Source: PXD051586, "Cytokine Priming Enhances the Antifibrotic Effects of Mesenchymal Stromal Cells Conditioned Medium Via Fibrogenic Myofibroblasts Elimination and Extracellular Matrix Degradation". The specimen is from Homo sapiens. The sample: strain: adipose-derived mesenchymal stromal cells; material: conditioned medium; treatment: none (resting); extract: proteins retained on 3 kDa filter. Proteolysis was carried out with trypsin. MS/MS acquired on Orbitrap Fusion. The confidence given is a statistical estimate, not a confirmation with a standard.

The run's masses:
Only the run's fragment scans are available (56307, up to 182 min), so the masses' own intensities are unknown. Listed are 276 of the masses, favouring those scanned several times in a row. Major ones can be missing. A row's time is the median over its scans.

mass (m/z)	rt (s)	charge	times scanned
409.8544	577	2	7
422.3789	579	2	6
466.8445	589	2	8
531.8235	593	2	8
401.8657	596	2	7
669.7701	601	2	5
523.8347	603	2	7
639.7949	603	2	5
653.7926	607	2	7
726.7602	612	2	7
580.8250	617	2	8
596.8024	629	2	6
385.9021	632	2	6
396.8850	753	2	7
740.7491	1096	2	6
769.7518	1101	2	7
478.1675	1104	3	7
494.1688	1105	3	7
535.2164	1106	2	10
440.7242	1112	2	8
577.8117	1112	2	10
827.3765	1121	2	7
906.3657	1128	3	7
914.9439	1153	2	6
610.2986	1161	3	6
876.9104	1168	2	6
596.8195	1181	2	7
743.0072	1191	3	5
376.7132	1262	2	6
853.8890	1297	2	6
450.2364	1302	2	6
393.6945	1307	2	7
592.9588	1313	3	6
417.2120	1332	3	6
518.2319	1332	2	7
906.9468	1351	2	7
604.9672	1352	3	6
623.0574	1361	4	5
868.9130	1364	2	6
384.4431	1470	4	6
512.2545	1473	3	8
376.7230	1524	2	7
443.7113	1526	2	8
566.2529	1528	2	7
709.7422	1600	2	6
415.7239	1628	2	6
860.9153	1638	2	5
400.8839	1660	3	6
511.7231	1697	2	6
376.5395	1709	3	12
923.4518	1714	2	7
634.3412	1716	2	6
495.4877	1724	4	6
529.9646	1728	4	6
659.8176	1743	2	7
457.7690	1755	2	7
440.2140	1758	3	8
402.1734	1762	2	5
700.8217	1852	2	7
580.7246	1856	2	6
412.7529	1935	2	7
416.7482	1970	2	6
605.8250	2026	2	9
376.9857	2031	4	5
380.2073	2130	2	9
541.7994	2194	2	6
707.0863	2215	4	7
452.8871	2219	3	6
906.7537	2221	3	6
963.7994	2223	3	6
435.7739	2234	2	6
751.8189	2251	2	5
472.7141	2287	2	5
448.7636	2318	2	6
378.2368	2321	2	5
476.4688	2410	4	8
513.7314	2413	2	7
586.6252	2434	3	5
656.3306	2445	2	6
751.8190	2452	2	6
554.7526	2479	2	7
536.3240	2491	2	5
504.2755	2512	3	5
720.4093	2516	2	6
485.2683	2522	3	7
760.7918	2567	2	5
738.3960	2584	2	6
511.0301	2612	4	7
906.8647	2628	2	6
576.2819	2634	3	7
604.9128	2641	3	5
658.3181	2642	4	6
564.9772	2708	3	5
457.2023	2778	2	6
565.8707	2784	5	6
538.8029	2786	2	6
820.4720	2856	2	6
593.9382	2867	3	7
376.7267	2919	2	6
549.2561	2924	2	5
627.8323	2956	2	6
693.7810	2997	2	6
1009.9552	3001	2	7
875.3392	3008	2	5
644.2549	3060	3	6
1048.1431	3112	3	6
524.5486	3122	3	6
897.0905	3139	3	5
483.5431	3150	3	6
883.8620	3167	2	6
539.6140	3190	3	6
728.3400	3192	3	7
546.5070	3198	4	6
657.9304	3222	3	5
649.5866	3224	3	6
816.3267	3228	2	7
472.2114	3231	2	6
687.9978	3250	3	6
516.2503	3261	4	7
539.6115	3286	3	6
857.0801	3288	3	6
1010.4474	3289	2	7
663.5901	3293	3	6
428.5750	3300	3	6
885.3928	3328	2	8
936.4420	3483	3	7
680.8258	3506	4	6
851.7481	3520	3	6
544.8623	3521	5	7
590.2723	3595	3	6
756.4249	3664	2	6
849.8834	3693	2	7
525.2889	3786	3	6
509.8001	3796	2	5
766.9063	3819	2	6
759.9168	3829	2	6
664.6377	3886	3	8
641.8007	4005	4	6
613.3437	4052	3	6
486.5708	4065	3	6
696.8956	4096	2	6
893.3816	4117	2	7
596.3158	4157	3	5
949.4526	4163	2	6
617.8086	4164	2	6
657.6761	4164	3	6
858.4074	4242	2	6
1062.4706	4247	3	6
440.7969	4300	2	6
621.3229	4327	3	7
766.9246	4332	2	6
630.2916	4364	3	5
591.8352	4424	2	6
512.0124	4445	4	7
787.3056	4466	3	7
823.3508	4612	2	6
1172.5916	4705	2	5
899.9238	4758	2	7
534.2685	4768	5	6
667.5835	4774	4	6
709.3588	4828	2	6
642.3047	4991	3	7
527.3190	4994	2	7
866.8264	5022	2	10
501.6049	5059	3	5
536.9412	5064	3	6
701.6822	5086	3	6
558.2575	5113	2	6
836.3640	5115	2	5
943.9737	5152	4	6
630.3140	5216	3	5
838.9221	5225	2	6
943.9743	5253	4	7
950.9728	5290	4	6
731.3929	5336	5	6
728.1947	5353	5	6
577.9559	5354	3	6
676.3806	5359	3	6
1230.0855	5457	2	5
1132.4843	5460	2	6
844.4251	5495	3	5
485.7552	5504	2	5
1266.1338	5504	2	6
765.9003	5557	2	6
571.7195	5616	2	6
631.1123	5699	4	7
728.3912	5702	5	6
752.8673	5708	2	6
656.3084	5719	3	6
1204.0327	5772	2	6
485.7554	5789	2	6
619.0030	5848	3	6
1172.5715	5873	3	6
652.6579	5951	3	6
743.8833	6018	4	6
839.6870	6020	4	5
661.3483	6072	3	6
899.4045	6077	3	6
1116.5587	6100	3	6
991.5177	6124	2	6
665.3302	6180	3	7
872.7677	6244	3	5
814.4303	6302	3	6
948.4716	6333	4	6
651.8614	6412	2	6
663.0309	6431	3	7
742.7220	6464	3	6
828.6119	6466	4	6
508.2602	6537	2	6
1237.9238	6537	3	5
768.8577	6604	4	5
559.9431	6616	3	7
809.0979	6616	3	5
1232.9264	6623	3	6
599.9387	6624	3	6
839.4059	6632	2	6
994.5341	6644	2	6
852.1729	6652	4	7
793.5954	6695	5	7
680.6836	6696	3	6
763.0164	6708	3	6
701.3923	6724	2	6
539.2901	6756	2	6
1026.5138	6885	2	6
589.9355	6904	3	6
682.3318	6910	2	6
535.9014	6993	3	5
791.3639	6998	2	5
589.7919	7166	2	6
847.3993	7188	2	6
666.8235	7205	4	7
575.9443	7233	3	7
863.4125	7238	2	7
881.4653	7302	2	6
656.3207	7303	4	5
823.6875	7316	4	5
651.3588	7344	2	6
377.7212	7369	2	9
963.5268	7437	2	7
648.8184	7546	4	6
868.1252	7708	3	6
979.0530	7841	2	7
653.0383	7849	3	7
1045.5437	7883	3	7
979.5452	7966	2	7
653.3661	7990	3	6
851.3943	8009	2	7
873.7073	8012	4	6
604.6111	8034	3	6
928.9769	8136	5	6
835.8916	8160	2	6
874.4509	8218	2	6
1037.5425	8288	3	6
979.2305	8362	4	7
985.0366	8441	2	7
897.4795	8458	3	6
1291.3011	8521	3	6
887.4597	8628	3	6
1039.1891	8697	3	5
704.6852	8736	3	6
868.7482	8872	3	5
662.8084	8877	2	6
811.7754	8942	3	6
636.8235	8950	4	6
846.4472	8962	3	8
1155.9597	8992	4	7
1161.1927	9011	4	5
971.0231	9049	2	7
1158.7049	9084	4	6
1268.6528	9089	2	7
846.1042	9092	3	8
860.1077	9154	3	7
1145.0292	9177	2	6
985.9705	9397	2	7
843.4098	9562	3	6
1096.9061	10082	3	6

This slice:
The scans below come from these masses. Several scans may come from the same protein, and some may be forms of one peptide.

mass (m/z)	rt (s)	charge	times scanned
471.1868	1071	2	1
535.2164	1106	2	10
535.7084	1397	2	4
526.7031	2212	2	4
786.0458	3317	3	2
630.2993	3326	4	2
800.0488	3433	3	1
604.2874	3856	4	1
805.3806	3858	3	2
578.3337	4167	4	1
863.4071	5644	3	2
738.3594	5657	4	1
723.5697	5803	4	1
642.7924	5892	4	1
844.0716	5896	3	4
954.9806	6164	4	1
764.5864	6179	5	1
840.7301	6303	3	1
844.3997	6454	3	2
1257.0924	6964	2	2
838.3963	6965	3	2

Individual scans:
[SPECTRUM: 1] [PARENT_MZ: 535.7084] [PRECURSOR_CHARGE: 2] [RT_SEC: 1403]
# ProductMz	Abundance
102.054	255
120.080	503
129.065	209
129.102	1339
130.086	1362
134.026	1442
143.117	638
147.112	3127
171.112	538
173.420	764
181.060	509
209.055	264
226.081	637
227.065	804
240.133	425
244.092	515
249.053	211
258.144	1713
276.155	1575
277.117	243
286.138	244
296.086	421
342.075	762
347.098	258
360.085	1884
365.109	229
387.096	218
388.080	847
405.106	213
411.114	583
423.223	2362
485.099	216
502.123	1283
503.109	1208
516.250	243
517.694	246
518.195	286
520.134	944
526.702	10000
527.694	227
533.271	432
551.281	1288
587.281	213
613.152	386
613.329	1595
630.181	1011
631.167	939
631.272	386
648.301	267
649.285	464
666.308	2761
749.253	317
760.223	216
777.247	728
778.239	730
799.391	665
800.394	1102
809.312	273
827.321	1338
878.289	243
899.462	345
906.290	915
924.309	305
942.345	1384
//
Likeliest peptide: QN(deam)C(cm)DQFEK
Estimated probability: 0.99
Matched peaks: 526.702: parent-H2O++; 147.112: y1; 666.308: y5; 423.223: y3; 258.144: y2-H2O; 276.155: y2; 942.345: y7; 130.086: y1-NH3; 129.102: y1-H2O; 827.321: y6; 551.281: y4; 502.123: b4-H2O; 503.109: b4-NH3; 630.181: b5-H2O; 520.134: b4; 631.167: b5-NH3; 906.290: b7-H2O; 388.080: b3-NH3; 227.065: b2-NH3; 778.239: b6-NH3; 777.247: b6-H2O; 226.081: b2-H2O; 244.092: b2; 120.080: Imm-F; 649.285: y5-NH3; 533.271: y4-H2O; 924.309: b7; 809.312: y6-H2O; 648.301: y5-H2O; 102.054: Imm-E; 277.117: internal FE; 387.096: b3-H2O; 405.106: b3

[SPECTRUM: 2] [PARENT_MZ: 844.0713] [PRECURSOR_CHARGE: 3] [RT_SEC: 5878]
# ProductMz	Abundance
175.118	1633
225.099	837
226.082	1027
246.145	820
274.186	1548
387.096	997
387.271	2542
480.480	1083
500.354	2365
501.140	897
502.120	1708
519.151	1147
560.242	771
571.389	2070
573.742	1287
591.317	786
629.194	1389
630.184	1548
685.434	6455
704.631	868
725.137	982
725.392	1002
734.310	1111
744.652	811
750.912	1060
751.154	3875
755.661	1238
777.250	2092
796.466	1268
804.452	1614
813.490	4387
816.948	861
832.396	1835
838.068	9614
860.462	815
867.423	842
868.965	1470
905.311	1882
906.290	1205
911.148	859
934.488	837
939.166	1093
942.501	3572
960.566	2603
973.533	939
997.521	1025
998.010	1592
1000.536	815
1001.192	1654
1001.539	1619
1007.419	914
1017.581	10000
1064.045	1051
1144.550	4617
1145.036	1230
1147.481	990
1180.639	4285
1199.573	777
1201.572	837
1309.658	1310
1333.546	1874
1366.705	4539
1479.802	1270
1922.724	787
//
Likeliest peptide: QNC(cm)DQFEKLGEYGFQNALIVR
Estimated probability: 0.99
Matched peaks: 1017.581: y9; 838.068: parent-H2O+++; 685.434: y6; 1144.550: y19++; 1366.705: y12; 813.490: y7; 1180.639: y10; 942.501: y16++; 960.566: y8; 387.271: y3; 500.354: y4; 777.250: b6-NH3; 571.389: y5; 905.311: b7-H2O; 1333.546: b11-NH3; 502.120: b4-NH3; 175.118: y1; 804.452: y14++; 998.010: y17-NH3++; 274.186: y2; 630.184: b5-NH3; 868.965: y15++; 629.194: b5-H2O; 573.742: b9-H2O++; 1479.802: y13; 796.466: y7-NH3; 906.290: b7-NH3; 519.151: b4; 1064.045: y18++; 226.082: b2-NH3; 997.521: y17-H2O++; 387.096: b3-NH3; 1147.481: b9-NH3; 1007.419: b17-NH3++; 501.140: b4-H2O; 1201.572: y20++; 225.099: b2-H2O; 860.462: y15-NH3++

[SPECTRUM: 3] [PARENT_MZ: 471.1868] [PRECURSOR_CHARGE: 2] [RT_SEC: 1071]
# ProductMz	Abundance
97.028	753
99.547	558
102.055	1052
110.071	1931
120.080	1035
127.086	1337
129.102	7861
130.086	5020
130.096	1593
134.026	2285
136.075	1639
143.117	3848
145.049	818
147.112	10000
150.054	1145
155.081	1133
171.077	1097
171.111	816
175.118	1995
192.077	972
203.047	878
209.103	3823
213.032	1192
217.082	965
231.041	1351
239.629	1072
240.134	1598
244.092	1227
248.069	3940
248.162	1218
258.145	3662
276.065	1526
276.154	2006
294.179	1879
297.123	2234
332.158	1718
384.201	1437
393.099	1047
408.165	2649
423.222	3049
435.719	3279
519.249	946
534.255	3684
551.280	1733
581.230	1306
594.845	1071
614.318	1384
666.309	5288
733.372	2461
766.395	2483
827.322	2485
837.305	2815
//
Relative to scan 1, this peptide measures about 129.04 Da lighter. Shared peaks include that scan's y1, y2, y3, y4, y5 and y6. Shifted by that mass: scan 1's b3 to 276.065 (b2 here).
Likeliest peptide: NC(cm)DQFEK
Estimated probability: 0.99
Matched peaks: 147.112: y1; 129.102: y1-H2O; 666.309: y5; 130.086: y1-NH3; 248.069: a2; 534.255: y4-NH3; 258.145: y2-H2O; 423.222: y3; 827.322: y6; 276.154: y2; 551.280: y4; 276.065: b2; 102.055: Imm-E; 120.080: Imm-F

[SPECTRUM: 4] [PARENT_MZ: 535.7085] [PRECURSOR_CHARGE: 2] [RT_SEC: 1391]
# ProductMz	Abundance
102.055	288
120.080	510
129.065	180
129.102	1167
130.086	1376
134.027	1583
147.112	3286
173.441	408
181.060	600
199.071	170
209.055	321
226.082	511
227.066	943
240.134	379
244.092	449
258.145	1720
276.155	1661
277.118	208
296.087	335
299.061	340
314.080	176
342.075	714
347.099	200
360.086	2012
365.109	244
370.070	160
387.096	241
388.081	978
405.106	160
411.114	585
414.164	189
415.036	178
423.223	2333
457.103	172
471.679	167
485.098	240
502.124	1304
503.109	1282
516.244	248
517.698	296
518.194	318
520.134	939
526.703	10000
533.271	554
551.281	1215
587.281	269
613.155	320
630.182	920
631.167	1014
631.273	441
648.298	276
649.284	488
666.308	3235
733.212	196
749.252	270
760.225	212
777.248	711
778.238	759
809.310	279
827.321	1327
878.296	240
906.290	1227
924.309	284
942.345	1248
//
The same precursor as scan 1 and at about the same time. Shared peaks include that scan's b7, y1, y2, y3, y4, y5, y6 and y7.
Likeliest peptide: QN(deam)C(cm)DQFEK
Estimated probability: 0.99
Matched peaks: 526.703: parent-H2O++; 147.112: y1; 666.308: y5; 423.223: y3; 258.145: y2-H2O; 276.155: y2; 130.086: y1-NH3; 827.321: y6; 502.124: b4-H2O; 503.109: b4-NH3; 942.345: y7; 906.290: b7-H2O; 551.281: y4; 129.102: y1-H2O; 631.167: b5-NH3; 388.081: b3-NH3; 227.066: b2-NH3; 520.134: b4; 630.182: b5-H2O; 778.238: b6-NH3; 777.248: b6-H2O; 533.271: y4-H2O; 226.082: b2-H2O; 120.080: Imm-F; 649.284: y5-NH3; 244.092: b2; 102.055: Imm-E; 924.309: b7; 809.310: y6-H2O; 648.298: y5-H2O; 387.096: b3-H2O; 277.118: internal FE; 414.164: y6++; 471.679: y7++; 405.106: b3

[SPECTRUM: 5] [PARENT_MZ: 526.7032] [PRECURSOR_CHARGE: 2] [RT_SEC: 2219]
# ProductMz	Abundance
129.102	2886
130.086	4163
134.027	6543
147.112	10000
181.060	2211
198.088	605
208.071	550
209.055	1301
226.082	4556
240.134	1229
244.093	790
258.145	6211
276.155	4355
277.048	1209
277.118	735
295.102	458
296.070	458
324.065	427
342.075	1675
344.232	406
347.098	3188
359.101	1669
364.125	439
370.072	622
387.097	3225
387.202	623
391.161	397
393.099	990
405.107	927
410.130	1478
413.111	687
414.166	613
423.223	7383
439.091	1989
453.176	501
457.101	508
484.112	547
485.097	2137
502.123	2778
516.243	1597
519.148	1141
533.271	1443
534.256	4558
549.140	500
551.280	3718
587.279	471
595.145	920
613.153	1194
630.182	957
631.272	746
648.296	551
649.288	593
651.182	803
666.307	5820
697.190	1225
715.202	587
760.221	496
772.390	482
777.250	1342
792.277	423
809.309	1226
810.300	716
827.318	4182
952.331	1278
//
Relative to scan 1, the neutral mass is about 18.01 Da lighter. Shared peaks include that scan's y1, y2, y3, y4, y5 and y6. Shifted by that mass: that scan's b2 to 226.082, b3 to 387.097, b4 to 502.123.
Likeliest peptide: (pyro)-QNC(cm)DQFEK
Estimated probability: 0.99
Matched peaks: 147.112: y1; 423.223: y3; 258.145: y2-H2O; 666.307: y5; 534.256: y4-NH3; 226.082: b2; 276.155: y2; 827.318: y6; 130.086: y1-NH3; 551.280: y4; 387.097: b3; 129.102: y1-H2O; 502.123: b4; 485.097: b4-NH3; 359.101: a3; 533.271: y4-H2O; 777.250: b6; 209.055: b2-NH3; 809.309: y6-H2O; 277.048: internal C(cm)D; 613.153: b5-NH3; 519.148: internal NC(cm)DQ; 630.182: b5; 405.107: internal C(cm)DQ; 244.093: internal DQ; 277.118: internal FE; 810.300: y6-NH3; 370.072: b3-NH3; 414.166: y6++; 198.088: a2; 648.296: y5-H2O; 208.071: b2-H2O; 484.112: b4-H2O; 760.221: b6-NH3; 391.161: internal DQF

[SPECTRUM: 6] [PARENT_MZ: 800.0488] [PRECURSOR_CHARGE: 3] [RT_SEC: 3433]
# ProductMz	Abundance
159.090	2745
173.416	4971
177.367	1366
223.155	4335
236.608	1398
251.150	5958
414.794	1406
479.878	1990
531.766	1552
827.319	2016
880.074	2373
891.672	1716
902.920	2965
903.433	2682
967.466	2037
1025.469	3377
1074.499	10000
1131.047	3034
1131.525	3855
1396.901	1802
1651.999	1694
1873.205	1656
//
Likeliest peptide: no confident match

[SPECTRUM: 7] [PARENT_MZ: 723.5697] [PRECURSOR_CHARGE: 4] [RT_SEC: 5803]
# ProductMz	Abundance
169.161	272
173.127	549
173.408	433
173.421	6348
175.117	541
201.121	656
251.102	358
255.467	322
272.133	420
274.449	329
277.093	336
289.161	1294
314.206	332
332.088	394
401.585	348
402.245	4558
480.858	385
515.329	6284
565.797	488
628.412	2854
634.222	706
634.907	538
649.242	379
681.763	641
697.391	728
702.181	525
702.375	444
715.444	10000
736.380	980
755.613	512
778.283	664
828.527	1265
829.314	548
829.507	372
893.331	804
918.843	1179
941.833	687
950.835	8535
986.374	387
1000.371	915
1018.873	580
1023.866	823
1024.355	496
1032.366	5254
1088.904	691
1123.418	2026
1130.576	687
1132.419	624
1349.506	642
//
Likeliest peptide: C(cm)C(cm)TKPESERM(ox)PC(cm)TEDYLSLILNR
Estimated probability: 0.98
Matched peaks: 715.444: y6; 950.835: b15++; 515.329: y4; 1032.366: b16++; 402.245: y3; 628.412: y5; 1123.418: b18-H2O++; 289.161: y2; 828.527: y7; 893.331: b14++; 634.222: b15+++; 1088.904: b17++; 941.833: b15-H2O++; 201.121: internal LS; 1132.419: b18++; 173.127: internal LS-CO; 175.117: y1; 272.133: y2-NH3; 314.206: internal LSL

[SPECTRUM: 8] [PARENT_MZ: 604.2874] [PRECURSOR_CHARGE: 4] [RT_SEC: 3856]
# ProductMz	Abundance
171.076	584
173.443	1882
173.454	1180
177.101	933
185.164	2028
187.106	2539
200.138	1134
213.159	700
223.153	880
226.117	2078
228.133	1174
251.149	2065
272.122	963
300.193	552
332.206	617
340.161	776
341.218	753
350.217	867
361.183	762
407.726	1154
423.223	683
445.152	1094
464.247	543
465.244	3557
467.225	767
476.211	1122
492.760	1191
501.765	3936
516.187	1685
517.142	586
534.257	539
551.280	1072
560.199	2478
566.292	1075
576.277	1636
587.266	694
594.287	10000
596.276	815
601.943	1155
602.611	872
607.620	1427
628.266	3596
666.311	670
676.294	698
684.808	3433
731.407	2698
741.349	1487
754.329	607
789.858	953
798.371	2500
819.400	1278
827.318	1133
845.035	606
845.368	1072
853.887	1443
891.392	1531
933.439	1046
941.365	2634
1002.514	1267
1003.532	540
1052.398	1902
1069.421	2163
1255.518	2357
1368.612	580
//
Compared with scan 3, the neutral mass is about 1472.76 Da heavier. Recurring here: that scan's y3, y4, y5 and y6.
Likeliest peptide: HLVDEPQNLIK(cm)QNC(cm)DQFEK
Estimated probability: 0.75
Matched peaks: 594.287: b5; 628.266: y9++; 465.244: b4; 684.808: y10++; 941.365: y7; 798.371: y12++; 1255.518: y9; 1069.421: y8; 226.117: internal PQ; 251.149: b2; 185.164: internal LV-CO; 1052.398: y8-NH3; 576.277: b5-H2O; 741.349: y11++; 853.887: y13-NH3++; 607.620: y14+++; 819.400: b7; 228.133: internal NL; 200.138: internal NL-CO; 827.318: y6; 566.292: a5; 551.280: y4; 933.439: b8; 789.858: y12-NH3++; 223.153: a2; 350.217: b3; 340.161: internal PQN; 467.225: b8++; 341.218: internal NLI; 213.159: internal LV; 676.294: y10-NH3++; 423.223: y3; 666.311: y5; 332.206: b3-H2O; 1368.612: y10; 300.193: internal IK(cm); 534.257: y4-NH3

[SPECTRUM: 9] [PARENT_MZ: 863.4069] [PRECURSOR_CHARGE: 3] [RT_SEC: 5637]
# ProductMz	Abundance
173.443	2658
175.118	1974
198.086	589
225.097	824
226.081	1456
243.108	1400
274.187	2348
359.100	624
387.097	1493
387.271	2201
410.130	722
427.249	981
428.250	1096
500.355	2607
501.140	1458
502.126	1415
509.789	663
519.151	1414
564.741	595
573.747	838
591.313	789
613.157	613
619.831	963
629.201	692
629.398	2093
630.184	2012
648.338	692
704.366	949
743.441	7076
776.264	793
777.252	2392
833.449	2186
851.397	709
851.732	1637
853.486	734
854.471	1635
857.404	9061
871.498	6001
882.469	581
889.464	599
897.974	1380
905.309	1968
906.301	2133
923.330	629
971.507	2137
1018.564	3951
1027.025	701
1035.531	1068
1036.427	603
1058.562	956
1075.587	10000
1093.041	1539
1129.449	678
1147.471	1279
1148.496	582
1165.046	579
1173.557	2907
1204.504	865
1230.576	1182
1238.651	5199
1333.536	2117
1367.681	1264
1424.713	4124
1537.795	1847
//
Likeliest peptide: unidentified

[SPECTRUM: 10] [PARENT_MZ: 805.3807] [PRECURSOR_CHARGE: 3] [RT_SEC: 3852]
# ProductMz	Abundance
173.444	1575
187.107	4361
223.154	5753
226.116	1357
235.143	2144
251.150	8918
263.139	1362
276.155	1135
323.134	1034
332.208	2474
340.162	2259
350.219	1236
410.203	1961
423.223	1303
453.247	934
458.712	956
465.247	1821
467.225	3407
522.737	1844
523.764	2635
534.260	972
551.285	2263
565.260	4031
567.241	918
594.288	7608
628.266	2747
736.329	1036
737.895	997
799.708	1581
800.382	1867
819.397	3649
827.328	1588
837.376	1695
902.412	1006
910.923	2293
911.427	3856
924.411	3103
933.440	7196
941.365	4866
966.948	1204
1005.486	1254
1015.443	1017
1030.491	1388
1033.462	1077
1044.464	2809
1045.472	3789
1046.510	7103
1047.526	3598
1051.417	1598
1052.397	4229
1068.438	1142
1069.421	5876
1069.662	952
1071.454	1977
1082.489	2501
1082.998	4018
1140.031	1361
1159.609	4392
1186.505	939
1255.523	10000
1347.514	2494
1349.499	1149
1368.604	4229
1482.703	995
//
Compared with scan 3, this peptide measures about 1472.76 Da heavier. The peaks in common include scan 3's y2, y3, y4 and y6.
Likeliest peptide: HLVDEPQNLIK(cm)QNC(cm)DQFEK
Estimated probability: 0.75
Matched peaks: 1255.523: y9; 251.150: b2; 594.288: b5; 933.440: b8; 1046.510: b9; 1069.421: y8; 223.154: a2; 941.365: y7; 1159.609: b10; 1052.397: y8-NH3; 1368.604: y10; 1082.998: y17++ iso1; 911.427: y14++ iso1; 819.397: b7; 467.225: b8++; 628.266: y9++; 523.764: b9++; 1082.489: y17++; 332.208: b3-H2O; 910.923: y14++; 551.285: y4; 340.162: internal PQN; 410.203: b7++; 465.247: b4; 1051.417: y8-H2O; 827.328: y6; 799.708: parent-NH3+++; 226.116: internal PQ; 423.223: y3; 350.219: b3; 966.948: y15-NH3++; 276.155: y2; 902.412: y14-NH3++; 534.260: y4-NH3; 458.712: b8-NH3++; 453.247: internal PQNL

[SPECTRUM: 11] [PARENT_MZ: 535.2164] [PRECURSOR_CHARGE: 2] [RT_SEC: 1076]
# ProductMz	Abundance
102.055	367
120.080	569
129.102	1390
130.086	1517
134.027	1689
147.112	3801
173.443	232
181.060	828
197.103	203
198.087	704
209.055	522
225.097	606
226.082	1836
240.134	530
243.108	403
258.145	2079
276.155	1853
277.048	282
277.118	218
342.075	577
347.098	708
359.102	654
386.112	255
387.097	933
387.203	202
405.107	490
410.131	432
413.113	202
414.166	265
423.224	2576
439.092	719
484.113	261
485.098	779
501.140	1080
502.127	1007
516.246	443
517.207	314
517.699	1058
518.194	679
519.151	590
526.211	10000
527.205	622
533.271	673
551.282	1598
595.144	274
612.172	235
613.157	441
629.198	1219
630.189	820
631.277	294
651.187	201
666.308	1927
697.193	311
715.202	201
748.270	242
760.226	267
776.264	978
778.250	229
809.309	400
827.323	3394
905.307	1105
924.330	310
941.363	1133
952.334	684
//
Relative to scan 1, the neutral mass is about 0.98 Da lighter. The peaks in common include that scan's y1, y2, y3, y4, y5 and y6. Moved by the same mass: scan 1's b2 to 243.108, b4 to 519.151, y7 to 941.363.
Likeliest peptide: QNC(cm)DQFEK
Estimated probability: 0.99
Matched peaks: 526.211: parent-H2O++; 147.112: y1; 827.323: y6; 423.224: y3; 258.145: y2-H2O; 666.308: y5; 276.155: y2; 226.082: b2-NH3; 551.282: y4; 130.086: y1-NH3; 129.102: y1-H2O; 629.198: b5-H2O; 941.363: y7; 905.307: b7-H2O; 501.140: b4-H2O; 502.127: b4-NH3; 776.264: b6-H2O; 387.097: b3-NH3; 533.271: y4-H2O; 225.097: b2-H2O; 519.151: b4; 120.080: Imm-F; 405.107: internal C(cm)DQ; 243.108: b2; 809.309: y6-H2O; 102.055: Imm-E; 277.048: internal C(cm)D; 414.166: y6++; 386.112: b3-H2O; 277.118: internal FE

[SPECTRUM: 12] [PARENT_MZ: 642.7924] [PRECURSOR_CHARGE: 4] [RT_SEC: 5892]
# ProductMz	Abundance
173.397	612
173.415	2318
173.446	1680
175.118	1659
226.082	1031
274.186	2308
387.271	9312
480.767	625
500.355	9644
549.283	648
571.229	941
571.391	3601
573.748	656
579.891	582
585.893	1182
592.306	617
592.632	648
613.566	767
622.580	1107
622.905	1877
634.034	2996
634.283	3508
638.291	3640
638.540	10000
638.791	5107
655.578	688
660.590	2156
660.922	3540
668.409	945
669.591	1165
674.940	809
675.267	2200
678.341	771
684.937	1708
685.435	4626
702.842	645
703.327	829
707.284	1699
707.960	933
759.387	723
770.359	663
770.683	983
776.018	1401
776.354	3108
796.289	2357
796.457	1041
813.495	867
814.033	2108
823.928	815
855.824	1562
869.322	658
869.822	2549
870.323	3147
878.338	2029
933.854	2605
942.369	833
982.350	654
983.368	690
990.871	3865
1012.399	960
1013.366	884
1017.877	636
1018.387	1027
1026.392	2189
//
Relative to scan 2, the neutral mass is about 37.95 Da heavier. Shared peaks include scan 2's y1, y2, y3, y4, y5, y6 and y7.
Likeliest peptide: QNC(cm)DQFEKLGEYGFQNALIVR with a calcium ion in place of two protons (+37.947 Da) (unlocalised)
Estimated probability: 0.90
Matched peaks: 638.540: parent-NH3++++; 500.355: y4; 387.271: y3; 638.791: parent-NH3++++ iso1; 685.435: y6; 990.871: b16-NH3++; 638.291: parent-H2O++++; 571.391: y5; 870.323: b14-NH3++ iso1; 776.354: y19+++ iso1; 933.854: b15-NH3++; 869.822: b14-NH3++; 796.289: b13-NH3++; 274.186: y2; 1026.392: b17-NH3++; 814.033: y20+++; 878.338: b14++; 175.118: y1; 776.018: y19+++; 796.457: y7-NH3; 226.082: b2-NH3; 668.409: y6-NH3; 813.495: y7; 942.369: b15++; 759.387: y13++; 869.322: b14-H2O++; 573.748: b9-H2O++; 549.283: y14+++; 702.842: y12++; 592.306: y15+++

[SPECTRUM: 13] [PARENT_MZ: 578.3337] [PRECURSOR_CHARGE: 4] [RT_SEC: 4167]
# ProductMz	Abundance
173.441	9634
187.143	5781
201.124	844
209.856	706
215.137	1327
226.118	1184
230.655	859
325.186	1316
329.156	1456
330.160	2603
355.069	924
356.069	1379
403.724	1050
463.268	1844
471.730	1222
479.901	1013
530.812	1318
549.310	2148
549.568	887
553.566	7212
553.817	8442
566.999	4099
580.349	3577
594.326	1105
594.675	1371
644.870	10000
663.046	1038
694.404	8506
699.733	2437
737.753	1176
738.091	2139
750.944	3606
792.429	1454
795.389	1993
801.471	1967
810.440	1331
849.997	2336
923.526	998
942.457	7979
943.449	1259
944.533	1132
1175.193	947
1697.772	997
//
Likeliest peptide: VPQVSTPTLVEVSRSLGKVGTR
Estimated probability: 0.90
Matched peaks: 644.870: y12++; 694.404: y13++; 553.817: y21++++ iso1; 553.566: y21++++; 566.999: y16+++; 750.944: y14++; 580.349: y11++; 849.997: y16++; 738.091: y21+++ iso1; 801.471: y15++; 463.268: y13+++; 792.429: b8-H2O; 810.440: b8; 530.812: y10++; 325.186: b3; 737.753: y21+++; 594.326: b6-H2O; 923.526: b9

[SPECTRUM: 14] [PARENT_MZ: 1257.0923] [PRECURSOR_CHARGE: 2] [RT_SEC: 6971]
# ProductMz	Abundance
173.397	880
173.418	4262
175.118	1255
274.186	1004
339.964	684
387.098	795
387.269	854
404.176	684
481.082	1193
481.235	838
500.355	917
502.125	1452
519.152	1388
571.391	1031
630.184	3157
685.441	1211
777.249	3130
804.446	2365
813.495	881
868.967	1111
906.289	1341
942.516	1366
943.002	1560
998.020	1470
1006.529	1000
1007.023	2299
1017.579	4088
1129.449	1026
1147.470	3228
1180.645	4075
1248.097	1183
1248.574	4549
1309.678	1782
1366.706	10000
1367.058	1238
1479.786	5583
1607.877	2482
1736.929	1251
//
Compared with scan 2, this peptide measures about 17.02 Da lighter. The peaks in common include scan 2's y6, y7, y9, y10, y12, y13, y14++ and y15++. Shifted by that mass: scan 2's b4 to 502.125.
Likeliest peptide: (pyro)-QNC(cm)DQFEKLGEYGFQNALIVR
Estimated probability: 0.99
Matched peaks: 1366.706: y12; 1479.786: y13; 1248.574: parent-NH3++; 1017.579: y9; 1180.645: y10; 1147.470: b9; 630.184: b5; 777.249: b6; 1607.877: y14; 804.446: y14++; 1007.023: y17++ iso1; 1309.678: y11; 998.020: y17-NH3++; 502.125: b4; 519.152: internal NC(cm)DQ; 906.289: b7; 175.118: y1; 1736.929: y15; 685.441: y6; 1248.097: parent-H2O++; 868.967: y15++; 571.391: y5; 1129.449: b9-H2O; 274.186: y2; 1006.529: y17++; 500.355: y4; 813.495: y7; 387.269: y3; 387.098: b3

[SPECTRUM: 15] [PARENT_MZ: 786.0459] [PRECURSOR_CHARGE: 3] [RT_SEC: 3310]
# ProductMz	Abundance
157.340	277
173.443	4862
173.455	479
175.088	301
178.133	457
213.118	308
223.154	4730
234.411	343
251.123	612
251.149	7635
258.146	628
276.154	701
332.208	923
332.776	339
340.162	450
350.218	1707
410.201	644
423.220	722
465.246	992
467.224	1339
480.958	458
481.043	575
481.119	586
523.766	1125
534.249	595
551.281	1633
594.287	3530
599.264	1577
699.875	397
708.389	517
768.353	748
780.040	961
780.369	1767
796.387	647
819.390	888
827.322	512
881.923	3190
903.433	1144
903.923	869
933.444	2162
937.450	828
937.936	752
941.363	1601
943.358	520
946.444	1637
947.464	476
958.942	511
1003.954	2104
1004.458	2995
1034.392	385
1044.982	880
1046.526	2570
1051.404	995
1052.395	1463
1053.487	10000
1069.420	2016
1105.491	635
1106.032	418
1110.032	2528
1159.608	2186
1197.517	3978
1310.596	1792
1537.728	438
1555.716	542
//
Compared with scan 11, this peptide measures about 1286.70 Da heavier. The peaks in common include scan 11's y2, y3, y4, y6 and y7.
Likeliest peptide: HLVDEPQNLIKQNC(cm)DQFEK
Estimated probability: 0.99
Matched peaks: 1053.487: y17++; 251.149: b2; 223.154: a2; 1197.517: y9; 594.287: b5; 881.923: y14++; 1004.458: y16++ iso1; 1046.526: b9; 1110.032: y18++; 1159.608: b10; 933.444: b8; 1003.954: y16++; 1069.420: y8; 1310.596: y10; 780.369: parent-NH3+++; 350.218: b3; 946.444: y15++; 551.281: y4; 941.363: y7; 599.264: y9++; 1052.395: y8-NH3; 467.224: b8++; 903.433: b15++; 523.766: b9++; 1051.404: y8-H2O; 465.246: b4; 780.040: parent-H2O+++; 332.208: b3-H2O; 819.390: b7; 1044.982: y17-NH3++; 937.450: y15-H2O++; 937.936: y15-NH3++; 423.220: y3; 276.154: y2; 410.201: b7++; 258.146: y2-H2O; 534.249: y4-NH3; 708.389: b12++; 827.322: y6; 958.942: b16-NH3++; 340.162: internal PQN; 1537.728: y12; 699.875: b12-NH3++

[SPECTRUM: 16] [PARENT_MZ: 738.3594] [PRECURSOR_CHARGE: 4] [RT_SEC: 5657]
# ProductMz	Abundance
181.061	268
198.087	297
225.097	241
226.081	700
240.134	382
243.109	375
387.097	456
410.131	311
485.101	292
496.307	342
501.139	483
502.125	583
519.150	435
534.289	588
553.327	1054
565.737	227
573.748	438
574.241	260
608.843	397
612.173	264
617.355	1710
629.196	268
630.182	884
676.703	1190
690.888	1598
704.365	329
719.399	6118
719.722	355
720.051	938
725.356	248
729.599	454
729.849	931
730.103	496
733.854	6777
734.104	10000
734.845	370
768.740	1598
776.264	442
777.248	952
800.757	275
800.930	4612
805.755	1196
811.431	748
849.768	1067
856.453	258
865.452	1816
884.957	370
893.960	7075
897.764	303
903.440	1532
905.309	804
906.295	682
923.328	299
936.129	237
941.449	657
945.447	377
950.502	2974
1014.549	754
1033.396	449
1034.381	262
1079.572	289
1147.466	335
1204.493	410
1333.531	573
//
Compared with scan 12, this peptide measures about 382.27 Da heavier. Moved by the same mass, divided by the ion's charge: that scan's y12++ to 893.960 (y15++ here), y13++ to 950.502 (y16++ here), y14+++ to 676.703 (y17+++ here), y15+++ to 719.722 (y18+++ here), y19+++ to 903.440 (y22+++ here).
Likeliest peptide: QNC(cm)DQFEKLGEYGFQNALIVRYTR
Estimated probability: 0.99
Matched peaks: 734.104: parent-NH3++++; 893.960: y15++; 733.854: parent-H2O++++; 719.399: y12++; 800.930: y13++; 950.502: y16++; 865.452: y14++; 617.355: y10++; 690.888: y11++; 768.740: y19+++; 903.440: y22+++; 676.703: y17+++; 849.768: y21+++; 553.327: y9++; 777.248: b6-NH3; 630.182: b5-NH3; 905.309: b7-H2O; 1014.549: y17++; 811.431: y20+++; 226.081: b2-NH3; 906.295: b7-NH3; 941.449: y23+++; 534.289: y13+++; 502.125: b4-NH3; 1333.531: b11-NH3; 501.139: b4-H2O; 387.097: b3-NH3; 1033.396: b8-H2O; 776.264: b6-H2O; 573.748: b9-H2O++; 519.150: b4; 1204.493: b10-NH3; 608.843: y10-NH3++; 243.109: b2; 884.957: y15-H2O++; 719.722: y18+++; 496.307: y8++; 1147.466: b9-NH3; 923.328: b7; 629.196: b5-H2O; 1034.381: b8-NH3; 574.241: b9-NH3++; 856.453: y14-H2O++; 225.097: b2-H2O

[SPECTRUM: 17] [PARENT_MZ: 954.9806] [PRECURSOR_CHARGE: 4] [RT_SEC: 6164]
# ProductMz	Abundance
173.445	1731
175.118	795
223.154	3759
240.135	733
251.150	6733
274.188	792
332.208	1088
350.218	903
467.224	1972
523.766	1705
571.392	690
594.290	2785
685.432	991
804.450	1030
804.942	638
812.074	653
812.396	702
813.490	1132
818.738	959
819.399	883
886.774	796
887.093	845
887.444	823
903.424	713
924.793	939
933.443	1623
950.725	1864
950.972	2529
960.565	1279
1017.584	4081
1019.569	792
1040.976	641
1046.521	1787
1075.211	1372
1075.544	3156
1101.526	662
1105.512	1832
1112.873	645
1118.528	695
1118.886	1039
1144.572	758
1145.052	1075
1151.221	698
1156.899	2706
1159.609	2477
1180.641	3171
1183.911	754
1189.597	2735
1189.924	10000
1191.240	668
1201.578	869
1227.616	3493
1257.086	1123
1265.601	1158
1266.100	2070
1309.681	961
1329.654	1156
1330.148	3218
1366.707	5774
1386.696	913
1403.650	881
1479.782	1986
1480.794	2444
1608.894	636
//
Compared with scan 2, this peptide measures about 1286.70 Da heavier. Recurring here: that scan's y8, y9, y10, y12, y13, y14++, y19++ and y20++.
Likeliest peptide: HLVDEPQNLIKQNC(cm)DQFEKLGEYGFQNALIVR
Estimated probability: 0.99
Matched peaks: 1189.924: y30+++ iso1; 251.150: b2; 1366.707: y12; 1017.584: y9; 223.154: a2; 1330.148: y22++ iso1; 1180.641: y10; 1075.544: y27+++ iso1; 594.290: b5; 1189.597: y30+++; 950.972: parent-NH3++++ iso1; 1159.609: b10; 1480.794: y13 iso1; 1266.100: y21++ iso1; 1479.782: y13; 467.224: b8++; 950.725: parent-NH3++++; 1105.512: b18++; 1046.521: b9; 523.766: b9++; 933.443: b8; 1075.211: y27+++; 960.565: y8; 1265.601: y21++; 1329.654: y22++; 813.490: y7; 1257.086: y21-NH3++; 332.208: b3-H2O; 804.450: y14++; 685.432: y6; 1309.681: y11; 350.218: b3; 819.399: b7; 1201.578: y20++; 886.774: y22+++; 175.118: y1; 274.188: y2; 1144.572: y19++; 903.424: b15++; 571.392: y5; 1040.976: b17++

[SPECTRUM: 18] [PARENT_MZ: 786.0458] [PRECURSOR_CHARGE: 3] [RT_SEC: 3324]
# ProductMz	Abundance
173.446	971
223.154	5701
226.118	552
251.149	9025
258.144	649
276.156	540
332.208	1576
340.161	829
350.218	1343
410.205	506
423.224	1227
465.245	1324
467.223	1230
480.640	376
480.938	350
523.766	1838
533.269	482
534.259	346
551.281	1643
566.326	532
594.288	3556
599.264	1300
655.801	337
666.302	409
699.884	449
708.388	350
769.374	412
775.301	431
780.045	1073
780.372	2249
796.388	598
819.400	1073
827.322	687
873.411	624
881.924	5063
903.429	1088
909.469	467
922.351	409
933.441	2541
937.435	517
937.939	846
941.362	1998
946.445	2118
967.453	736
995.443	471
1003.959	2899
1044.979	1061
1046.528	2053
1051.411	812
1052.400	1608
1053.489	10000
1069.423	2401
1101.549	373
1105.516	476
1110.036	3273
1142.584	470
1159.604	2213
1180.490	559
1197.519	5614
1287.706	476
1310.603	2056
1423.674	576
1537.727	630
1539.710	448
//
Same precursor as scan 15 and at about the same time. The peaks in common include scan 15's y9++, y10, y12, y14++, y15++, y16++, y17++ and y18++.
Likeliest peptide: HLVDEPQNLIKQNC(cm)DQFEK
Estimated probability: 0.99
Matched peaks: 1053.489: y17++; 251.149: b2; 223.154: a2; 1197.519: y9; 881.924: y14++; 594.288: b5; 1110.036: y18++; 1003.959: y16++; 933.441: b8; 1069.423: y8; 780.372: parent-NH3+++; 1159.604: b10; 946.445: y15++; 1310.603: y10; 1046.528: b9; 941.362: y7; 523.766: b9++; 551.281: y4; 1052.400: y8-NH3; 332.208: b3-H2O; 350.218: b3; 465.245: b4; 599.264: y9++; 467.223: b8++; 423.224: y3; 903.429: b15++; 819.400: b7; 780.045: parent-H2O+++; 1044.979: y17-NH3++; 937.939: y15-NH3++; 340.161: internal PQN; 1051.411: y8-H2O; 967.453: b16++; 827.322: y6; 258.144: y2-H2O; 1537.727: y12; 873.411: y14-NH3++; 1423.674: y11; 1180.490: y9-NH3; 226.118: internal PQ; 276.156: y2; 566.326: internal PQNLI; 937.435: y15-H2O++; 410.205: b7++; 533.269: y4-H2O; 1105.516: b18++; 1287.706: b11; 995.443: y16-NH3++; 1142.584: b10-NH3; 769.374: y12++; 666.302: y5; 708.388: b12++; 534.259: y4-NH3; 655.801: y10++

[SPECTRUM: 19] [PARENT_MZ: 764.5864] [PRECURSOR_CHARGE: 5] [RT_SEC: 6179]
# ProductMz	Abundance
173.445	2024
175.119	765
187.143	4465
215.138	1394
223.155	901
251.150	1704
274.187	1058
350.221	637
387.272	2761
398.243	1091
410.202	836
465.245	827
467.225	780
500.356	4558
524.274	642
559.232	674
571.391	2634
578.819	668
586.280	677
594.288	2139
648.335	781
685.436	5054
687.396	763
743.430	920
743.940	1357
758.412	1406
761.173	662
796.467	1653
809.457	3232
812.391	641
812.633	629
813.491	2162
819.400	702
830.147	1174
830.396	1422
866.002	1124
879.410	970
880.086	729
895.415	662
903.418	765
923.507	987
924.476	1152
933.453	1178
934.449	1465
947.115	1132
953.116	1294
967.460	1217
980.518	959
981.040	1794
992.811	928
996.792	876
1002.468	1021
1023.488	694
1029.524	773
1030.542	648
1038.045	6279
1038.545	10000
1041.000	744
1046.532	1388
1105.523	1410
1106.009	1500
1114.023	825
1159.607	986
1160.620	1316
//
Likeliest peptide: HLVDEPQNLIKQNC(cm)DQFEKLGEYGFQNALIVR at M+2
Estimated probability: 0.99
Matched peaks: 685.436: y6; 500.356: y4; 387.272: y3; 571.391: y5; 813.491: y7; 594.288: b5; 251.150: b2; 796.467: y7-NH3; 934.449: b8 iso1; 1105.523: b18++; 1046.532: b9; 1160.620: b10 iso1; 953.116: b24+++; 967.460: b16++; 933.453: b8; 924.476: y23+++; 274.187: y2; 1159.607: b10; 223.155: a2; 410.202: b7++; 465.245: b4; 467.225: b8++; 175.119: y1; 903.418: b15++; 1041.000: b17++; 819.400: b7; 350.221: b3

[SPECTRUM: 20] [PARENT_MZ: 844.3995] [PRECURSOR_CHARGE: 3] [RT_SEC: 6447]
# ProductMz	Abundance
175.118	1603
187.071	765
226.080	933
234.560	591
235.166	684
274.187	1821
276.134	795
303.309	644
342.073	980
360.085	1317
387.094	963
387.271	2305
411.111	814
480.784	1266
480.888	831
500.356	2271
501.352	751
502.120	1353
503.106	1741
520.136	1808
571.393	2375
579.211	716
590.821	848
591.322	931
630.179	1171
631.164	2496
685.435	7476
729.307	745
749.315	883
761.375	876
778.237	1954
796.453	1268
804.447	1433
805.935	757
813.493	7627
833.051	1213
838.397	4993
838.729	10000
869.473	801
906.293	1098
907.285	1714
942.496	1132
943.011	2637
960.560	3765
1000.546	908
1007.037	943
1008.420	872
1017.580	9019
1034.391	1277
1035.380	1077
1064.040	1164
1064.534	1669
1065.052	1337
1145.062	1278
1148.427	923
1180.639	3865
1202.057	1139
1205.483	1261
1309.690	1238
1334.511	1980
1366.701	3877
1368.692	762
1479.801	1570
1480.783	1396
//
Compared with scan 2, this peptide measures about 0.98 Da heavier. Shared peaks include scan 2's y8, y9, y10, y12, y13, y14++, y16++ and y18++. Shifted by that mass, divided by the ion's charge: scan 2's b4 to 520.136, y20++ to 1202.057.
Likeliest peptide: QN(deam)C(cm)DQFEKLGEYGFQNALIVR
Estimated probability: 0.95
Matched peaks: 838.729: parent-NH3+++; 1017.580: y9; 813.493: y7; 685.435: y6; 838.397: parent-H2O+++; 1366.701: y12; 1180.639: y10; 960.560: y8; 631.164: b5-NH3; 571.393: y5; 387.271: y3; 500.356: y4; 1334.511: b11-NH3; 778.237: b6-NH3; 274.187: y2; 520.136: b4; 503.106: b4-NH3; 907.285: b7-NH3; 1064.534: y18++ iso1; 175.118: y1; 1479.801: y13; 804.447: y14++; 502.120: b4-H2O; 1034.391: b8-H2O; 480.784: y8++; 1205.483: b10-NH3; 1309.690: y11; 630.179: b5-H2O; 1064.040: y18++; 1202.057: y20++; 942.496: y16++; 906.293: b7-H2O; 1035.380: b8-NH3; 387.094: b3-H2O; 226.080: b2-H2O; 591.322: y10++ iso1; 1000.546: y9-NH3; 590.821: y10++; 276.134: internal QF; 187.071: internal GE

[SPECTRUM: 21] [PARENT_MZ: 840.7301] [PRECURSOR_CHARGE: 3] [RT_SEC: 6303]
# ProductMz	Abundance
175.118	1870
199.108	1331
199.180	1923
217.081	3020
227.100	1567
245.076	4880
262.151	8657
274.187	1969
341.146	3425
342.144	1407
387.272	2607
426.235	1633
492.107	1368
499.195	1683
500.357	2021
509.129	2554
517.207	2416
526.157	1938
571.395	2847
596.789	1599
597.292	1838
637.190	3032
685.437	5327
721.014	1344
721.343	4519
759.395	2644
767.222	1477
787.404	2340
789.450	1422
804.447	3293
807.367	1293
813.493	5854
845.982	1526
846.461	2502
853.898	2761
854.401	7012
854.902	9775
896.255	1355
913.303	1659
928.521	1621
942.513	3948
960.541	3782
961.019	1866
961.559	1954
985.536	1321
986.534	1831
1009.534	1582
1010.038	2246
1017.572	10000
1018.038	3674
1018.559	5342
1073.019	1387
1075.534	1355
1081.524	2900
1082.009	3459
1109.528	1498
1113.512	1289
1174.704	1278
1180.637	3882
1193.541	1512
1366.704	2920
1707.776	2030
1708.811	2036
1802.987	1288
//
Compared with scan 2, this peptide measures about 10.02 Da lighter. Recurring here: scan 2's y5, y6, y7, y9, y10, y12, y14++ and y16++. Shifted by that mass: that scan's b4 to 509.129.
Likeliest peptide: QNC(triox)DQFEKLGEYGFQNALIVR
Estimated probability: 0.85
Matched peaks: 1017.572: y9; 813.493: y7; 685.437: y6; 942.513: y16++; 1180.637: y10; 804.447: y14++; 637.190: b5; 1366.704: y12; 571.395: y5; 387.272: y3; 509.129: b4; 500.357: y4; 274.187: y2; 175.118: y1; 913.303: b7; 767.222: b6-NH3; 492.107: b4-NH3; 896.255: b7-NH3

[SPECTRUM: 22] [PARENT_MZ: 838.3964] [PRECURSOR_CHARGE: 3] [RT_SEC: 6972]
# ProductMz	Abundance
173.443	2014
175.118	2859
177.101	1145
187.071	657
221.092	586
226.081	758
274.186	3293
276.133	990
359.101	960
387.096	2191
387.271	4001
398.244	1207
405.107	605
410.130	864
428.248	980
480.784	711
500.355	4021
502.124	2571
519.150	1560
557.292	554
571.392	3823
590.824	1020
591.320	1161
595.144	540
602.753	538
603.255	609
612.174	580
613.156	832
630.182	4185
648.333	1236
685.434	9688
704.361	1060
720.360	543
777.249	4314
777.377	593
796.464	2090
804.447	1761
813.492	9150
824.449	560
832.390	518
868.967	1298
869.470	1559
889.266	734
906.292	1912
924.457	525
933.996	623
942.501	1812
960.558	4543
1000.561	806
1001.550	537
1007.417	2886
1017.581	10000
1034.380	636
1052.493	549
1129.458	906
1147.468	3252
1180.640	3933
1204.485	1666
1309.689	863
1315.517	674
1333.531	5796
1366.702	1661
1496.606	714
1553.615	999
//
The same neutral mass as scan 14, at another charge and at about the same time. Recurring here: that scan's y6, y7, y9, y10, y11, y12, y14++ and y15++.
Likeliest peptide: (pyro)-QNC(cm)DQFEKLGEYGFQNALIVR
Estimated probability: 0.99
Matched peaks: 1017.581: y9; 685.434: y6; 813.492: y7; 1333.531: b11; 960.558: y8; 777.249: b6; 630.182: b5; 500.355: y4; 387.271: y3; 1180.640: y10; 571.392: y5; 274.186: y2; 1147.468: b9; 1007.417: b17++; 175.118: y1; 502.124: b4; 387.096: b3; 796.464: y7-NH3; 906.292: b7; 942.501: y16++; 804.447: y14++; 1204.485: b10; 1366.702: y12; 519.150: internal NC(cm)DQ; 869.470: y15++ iso1; 868.967: y15++; 590.824: y10++; 1553.615: b13; 276.133: internal QF; 428.248: internal EKLG; 359.101: a3; 1129.458: b9-H2O; 1309.689: y11; 613.156: b5-NH3; 1000.561: y9-NH3; 226.081: b2; 889.266: b7-NH3; 1496.606: b12; 480.784: y8++; 1315.517: b11-H2O; 187.071: internal GE; 1034.380: b8; 933.996: y16-NH3++; 603.255: b10++ iso1; 405.107: internal C(cm)DQ; 221.092: internal YG; 612.174: b5-H2O; 602.753: b10++; 832.390: parent-H2O+++

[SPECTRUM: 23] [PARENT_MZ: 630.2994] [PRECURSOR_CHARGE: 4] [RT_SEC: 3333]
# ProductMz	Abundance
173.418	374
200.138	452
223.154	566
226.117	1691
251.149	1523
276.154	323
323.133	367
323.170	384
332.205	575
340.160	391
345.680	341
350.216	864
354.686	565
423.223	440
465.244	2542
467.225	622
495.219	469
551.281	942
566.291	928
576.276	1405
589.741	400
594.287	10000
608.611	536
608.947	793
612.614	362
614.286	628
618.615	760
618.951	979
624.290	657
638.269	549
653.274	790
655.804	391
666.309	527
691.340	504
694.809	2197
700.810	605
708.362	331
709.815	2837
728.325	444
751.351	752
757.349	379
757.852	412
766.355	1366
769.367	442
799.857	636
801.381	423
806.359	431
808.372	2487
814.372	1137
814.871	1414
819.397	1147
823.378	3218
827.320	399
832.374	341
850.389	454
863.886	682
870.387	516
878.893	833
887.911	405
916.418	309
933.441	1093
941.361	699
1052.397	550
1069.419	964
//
Relative to scan 15, the neutral mass is about 162.05 Da heavier. Shared peaks include scan 15's b8, b8++, y2, y3, y4, y6, y7 and y8.
Likeliest peptide: HLVDEPQNLIK(hex)QNC(cm)DQFEK
Estimated probability: 0.70
Matched peaks: 594.287: b5; 465.244: b4; 226.117: internal PQ; 251.149: b2; 576.276: b5-H2O; 819.397: b7; 933.441: b8; 1069.419: y8; 551.281: y4; 566.291: a5; 350.216: b3; 941.361: y7; 467.225: b8++; 332.205: b3-H2O; 223.154: a2; 1052.397: y8-NH3; 666.309: y5; 691.340: b6; 850.389: y12++; 728.325: y10-NH3++; 423.223: y3; 801.381: b7-H2O; 827.320: y6; 340.160: internal PQN; 276.154: y2; 916.418: b8-NH3

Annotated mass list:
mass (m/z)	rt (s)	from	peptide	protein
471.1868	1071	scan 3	NC(cm)DQFEK	ALB of Bos taurus, a contaminant
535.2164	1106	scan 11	QNC(cm)DQFEK	ALB of Bos taurus, a contaminant
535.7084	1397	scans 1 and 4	QN(deam)C(cm)DQFEK	ALB of Bos taurus, a contaminant
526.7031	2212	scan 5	(pyro)-QNC(cm)DQFEK	ALB of Bos taurus, a contaminant
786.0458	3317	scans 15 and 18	HLVDEPQNLIKQNC(cm)DQFEK	ALB of Bos taurus, a contaminant
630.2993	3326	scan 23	HLVDEPQNLIK(hex)QNC(cm)DQFEK (uncertain)	ALB of Bos taurus, a contaminant, if the peptide is right
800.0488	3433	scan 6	unknown	-
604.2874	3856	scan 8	HLVDEPQNLIK(cm)QNC(cm)DQFEK (uncertain)	ALB of Bos taurus, a contaminant, if the peptide is right
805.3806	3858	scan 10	HLVDEPQNLIK(cm)QNC(cm)DQFEK (uncertain)	ALB of Bos taurus, a contaminant, if the peptide is right
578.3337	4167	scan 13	VPQVSTPTLVEVSRSLGKVGTR	ALB of Bos taurus, a contaminant
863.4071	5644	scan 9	unknown	-
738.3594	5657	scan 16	QNC(cm)DQFEKLGEYGFQNALIVRYTR	ALB of Bos taurus, a contaminant
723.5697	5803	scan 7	C(cm)C(cm)TKPESERM(ox)PC(cm)TEDYLSLILNR	ALB of Bos taurus, a contaminant
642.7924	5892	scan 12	QNC(cm)DQFEKLGEYGFQNALIVR with a calcium ion in place of two protons (+37.947 Da) (unlocalised)	ALB of Bos taurus, a contaminant
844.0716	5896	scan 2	QNC(cm)DQFEKLGEYGFQNALIVR	ALB of Bos taurus, a contaminant
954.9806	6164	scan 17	HLVDEPQNLIKQNC(cm)DQFEKLGEYGFQNALIVR	ALB of Bos taurus, a contaminant
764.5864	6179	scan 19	HLVDEPQNLIKQNC(cm)DQFEKLGEYGFQNALIVR at M+2	ALB of Bos taurus, a contaminant
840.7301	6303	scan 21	QNC(triox)DQFEKLGEYGFQNALIVR	ALB of Bos taurus, a contaminant
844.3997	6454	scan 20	QN(deam)C(cm)DQFEKLGEYGFQNALIVR	ALB of Bos taurus, a contaminant
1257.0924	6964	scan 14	(pyro)-QNC(cm)DQFEKLGEYGFQNALIVR	ALB of Bos taurus, a contaminant
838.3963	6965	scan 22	(pyro)-QNC(cm)DQFEKLGEYGFQNALIVR	ALB of Bos taurus, a contaminant

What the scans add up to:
- Scans 1, 2, 3, 4, 5, 7, 11, 12, 13, 14, 15, 16, 17, 18, 19, 20, 21 and 22: 8 peptides of Albumin (ALB, P02769, Bos taurus), a common contaminant. These scans cover residues 402-436 and 438-482 of its 607 residues. Scans 8, 10 and 23 may belong here too.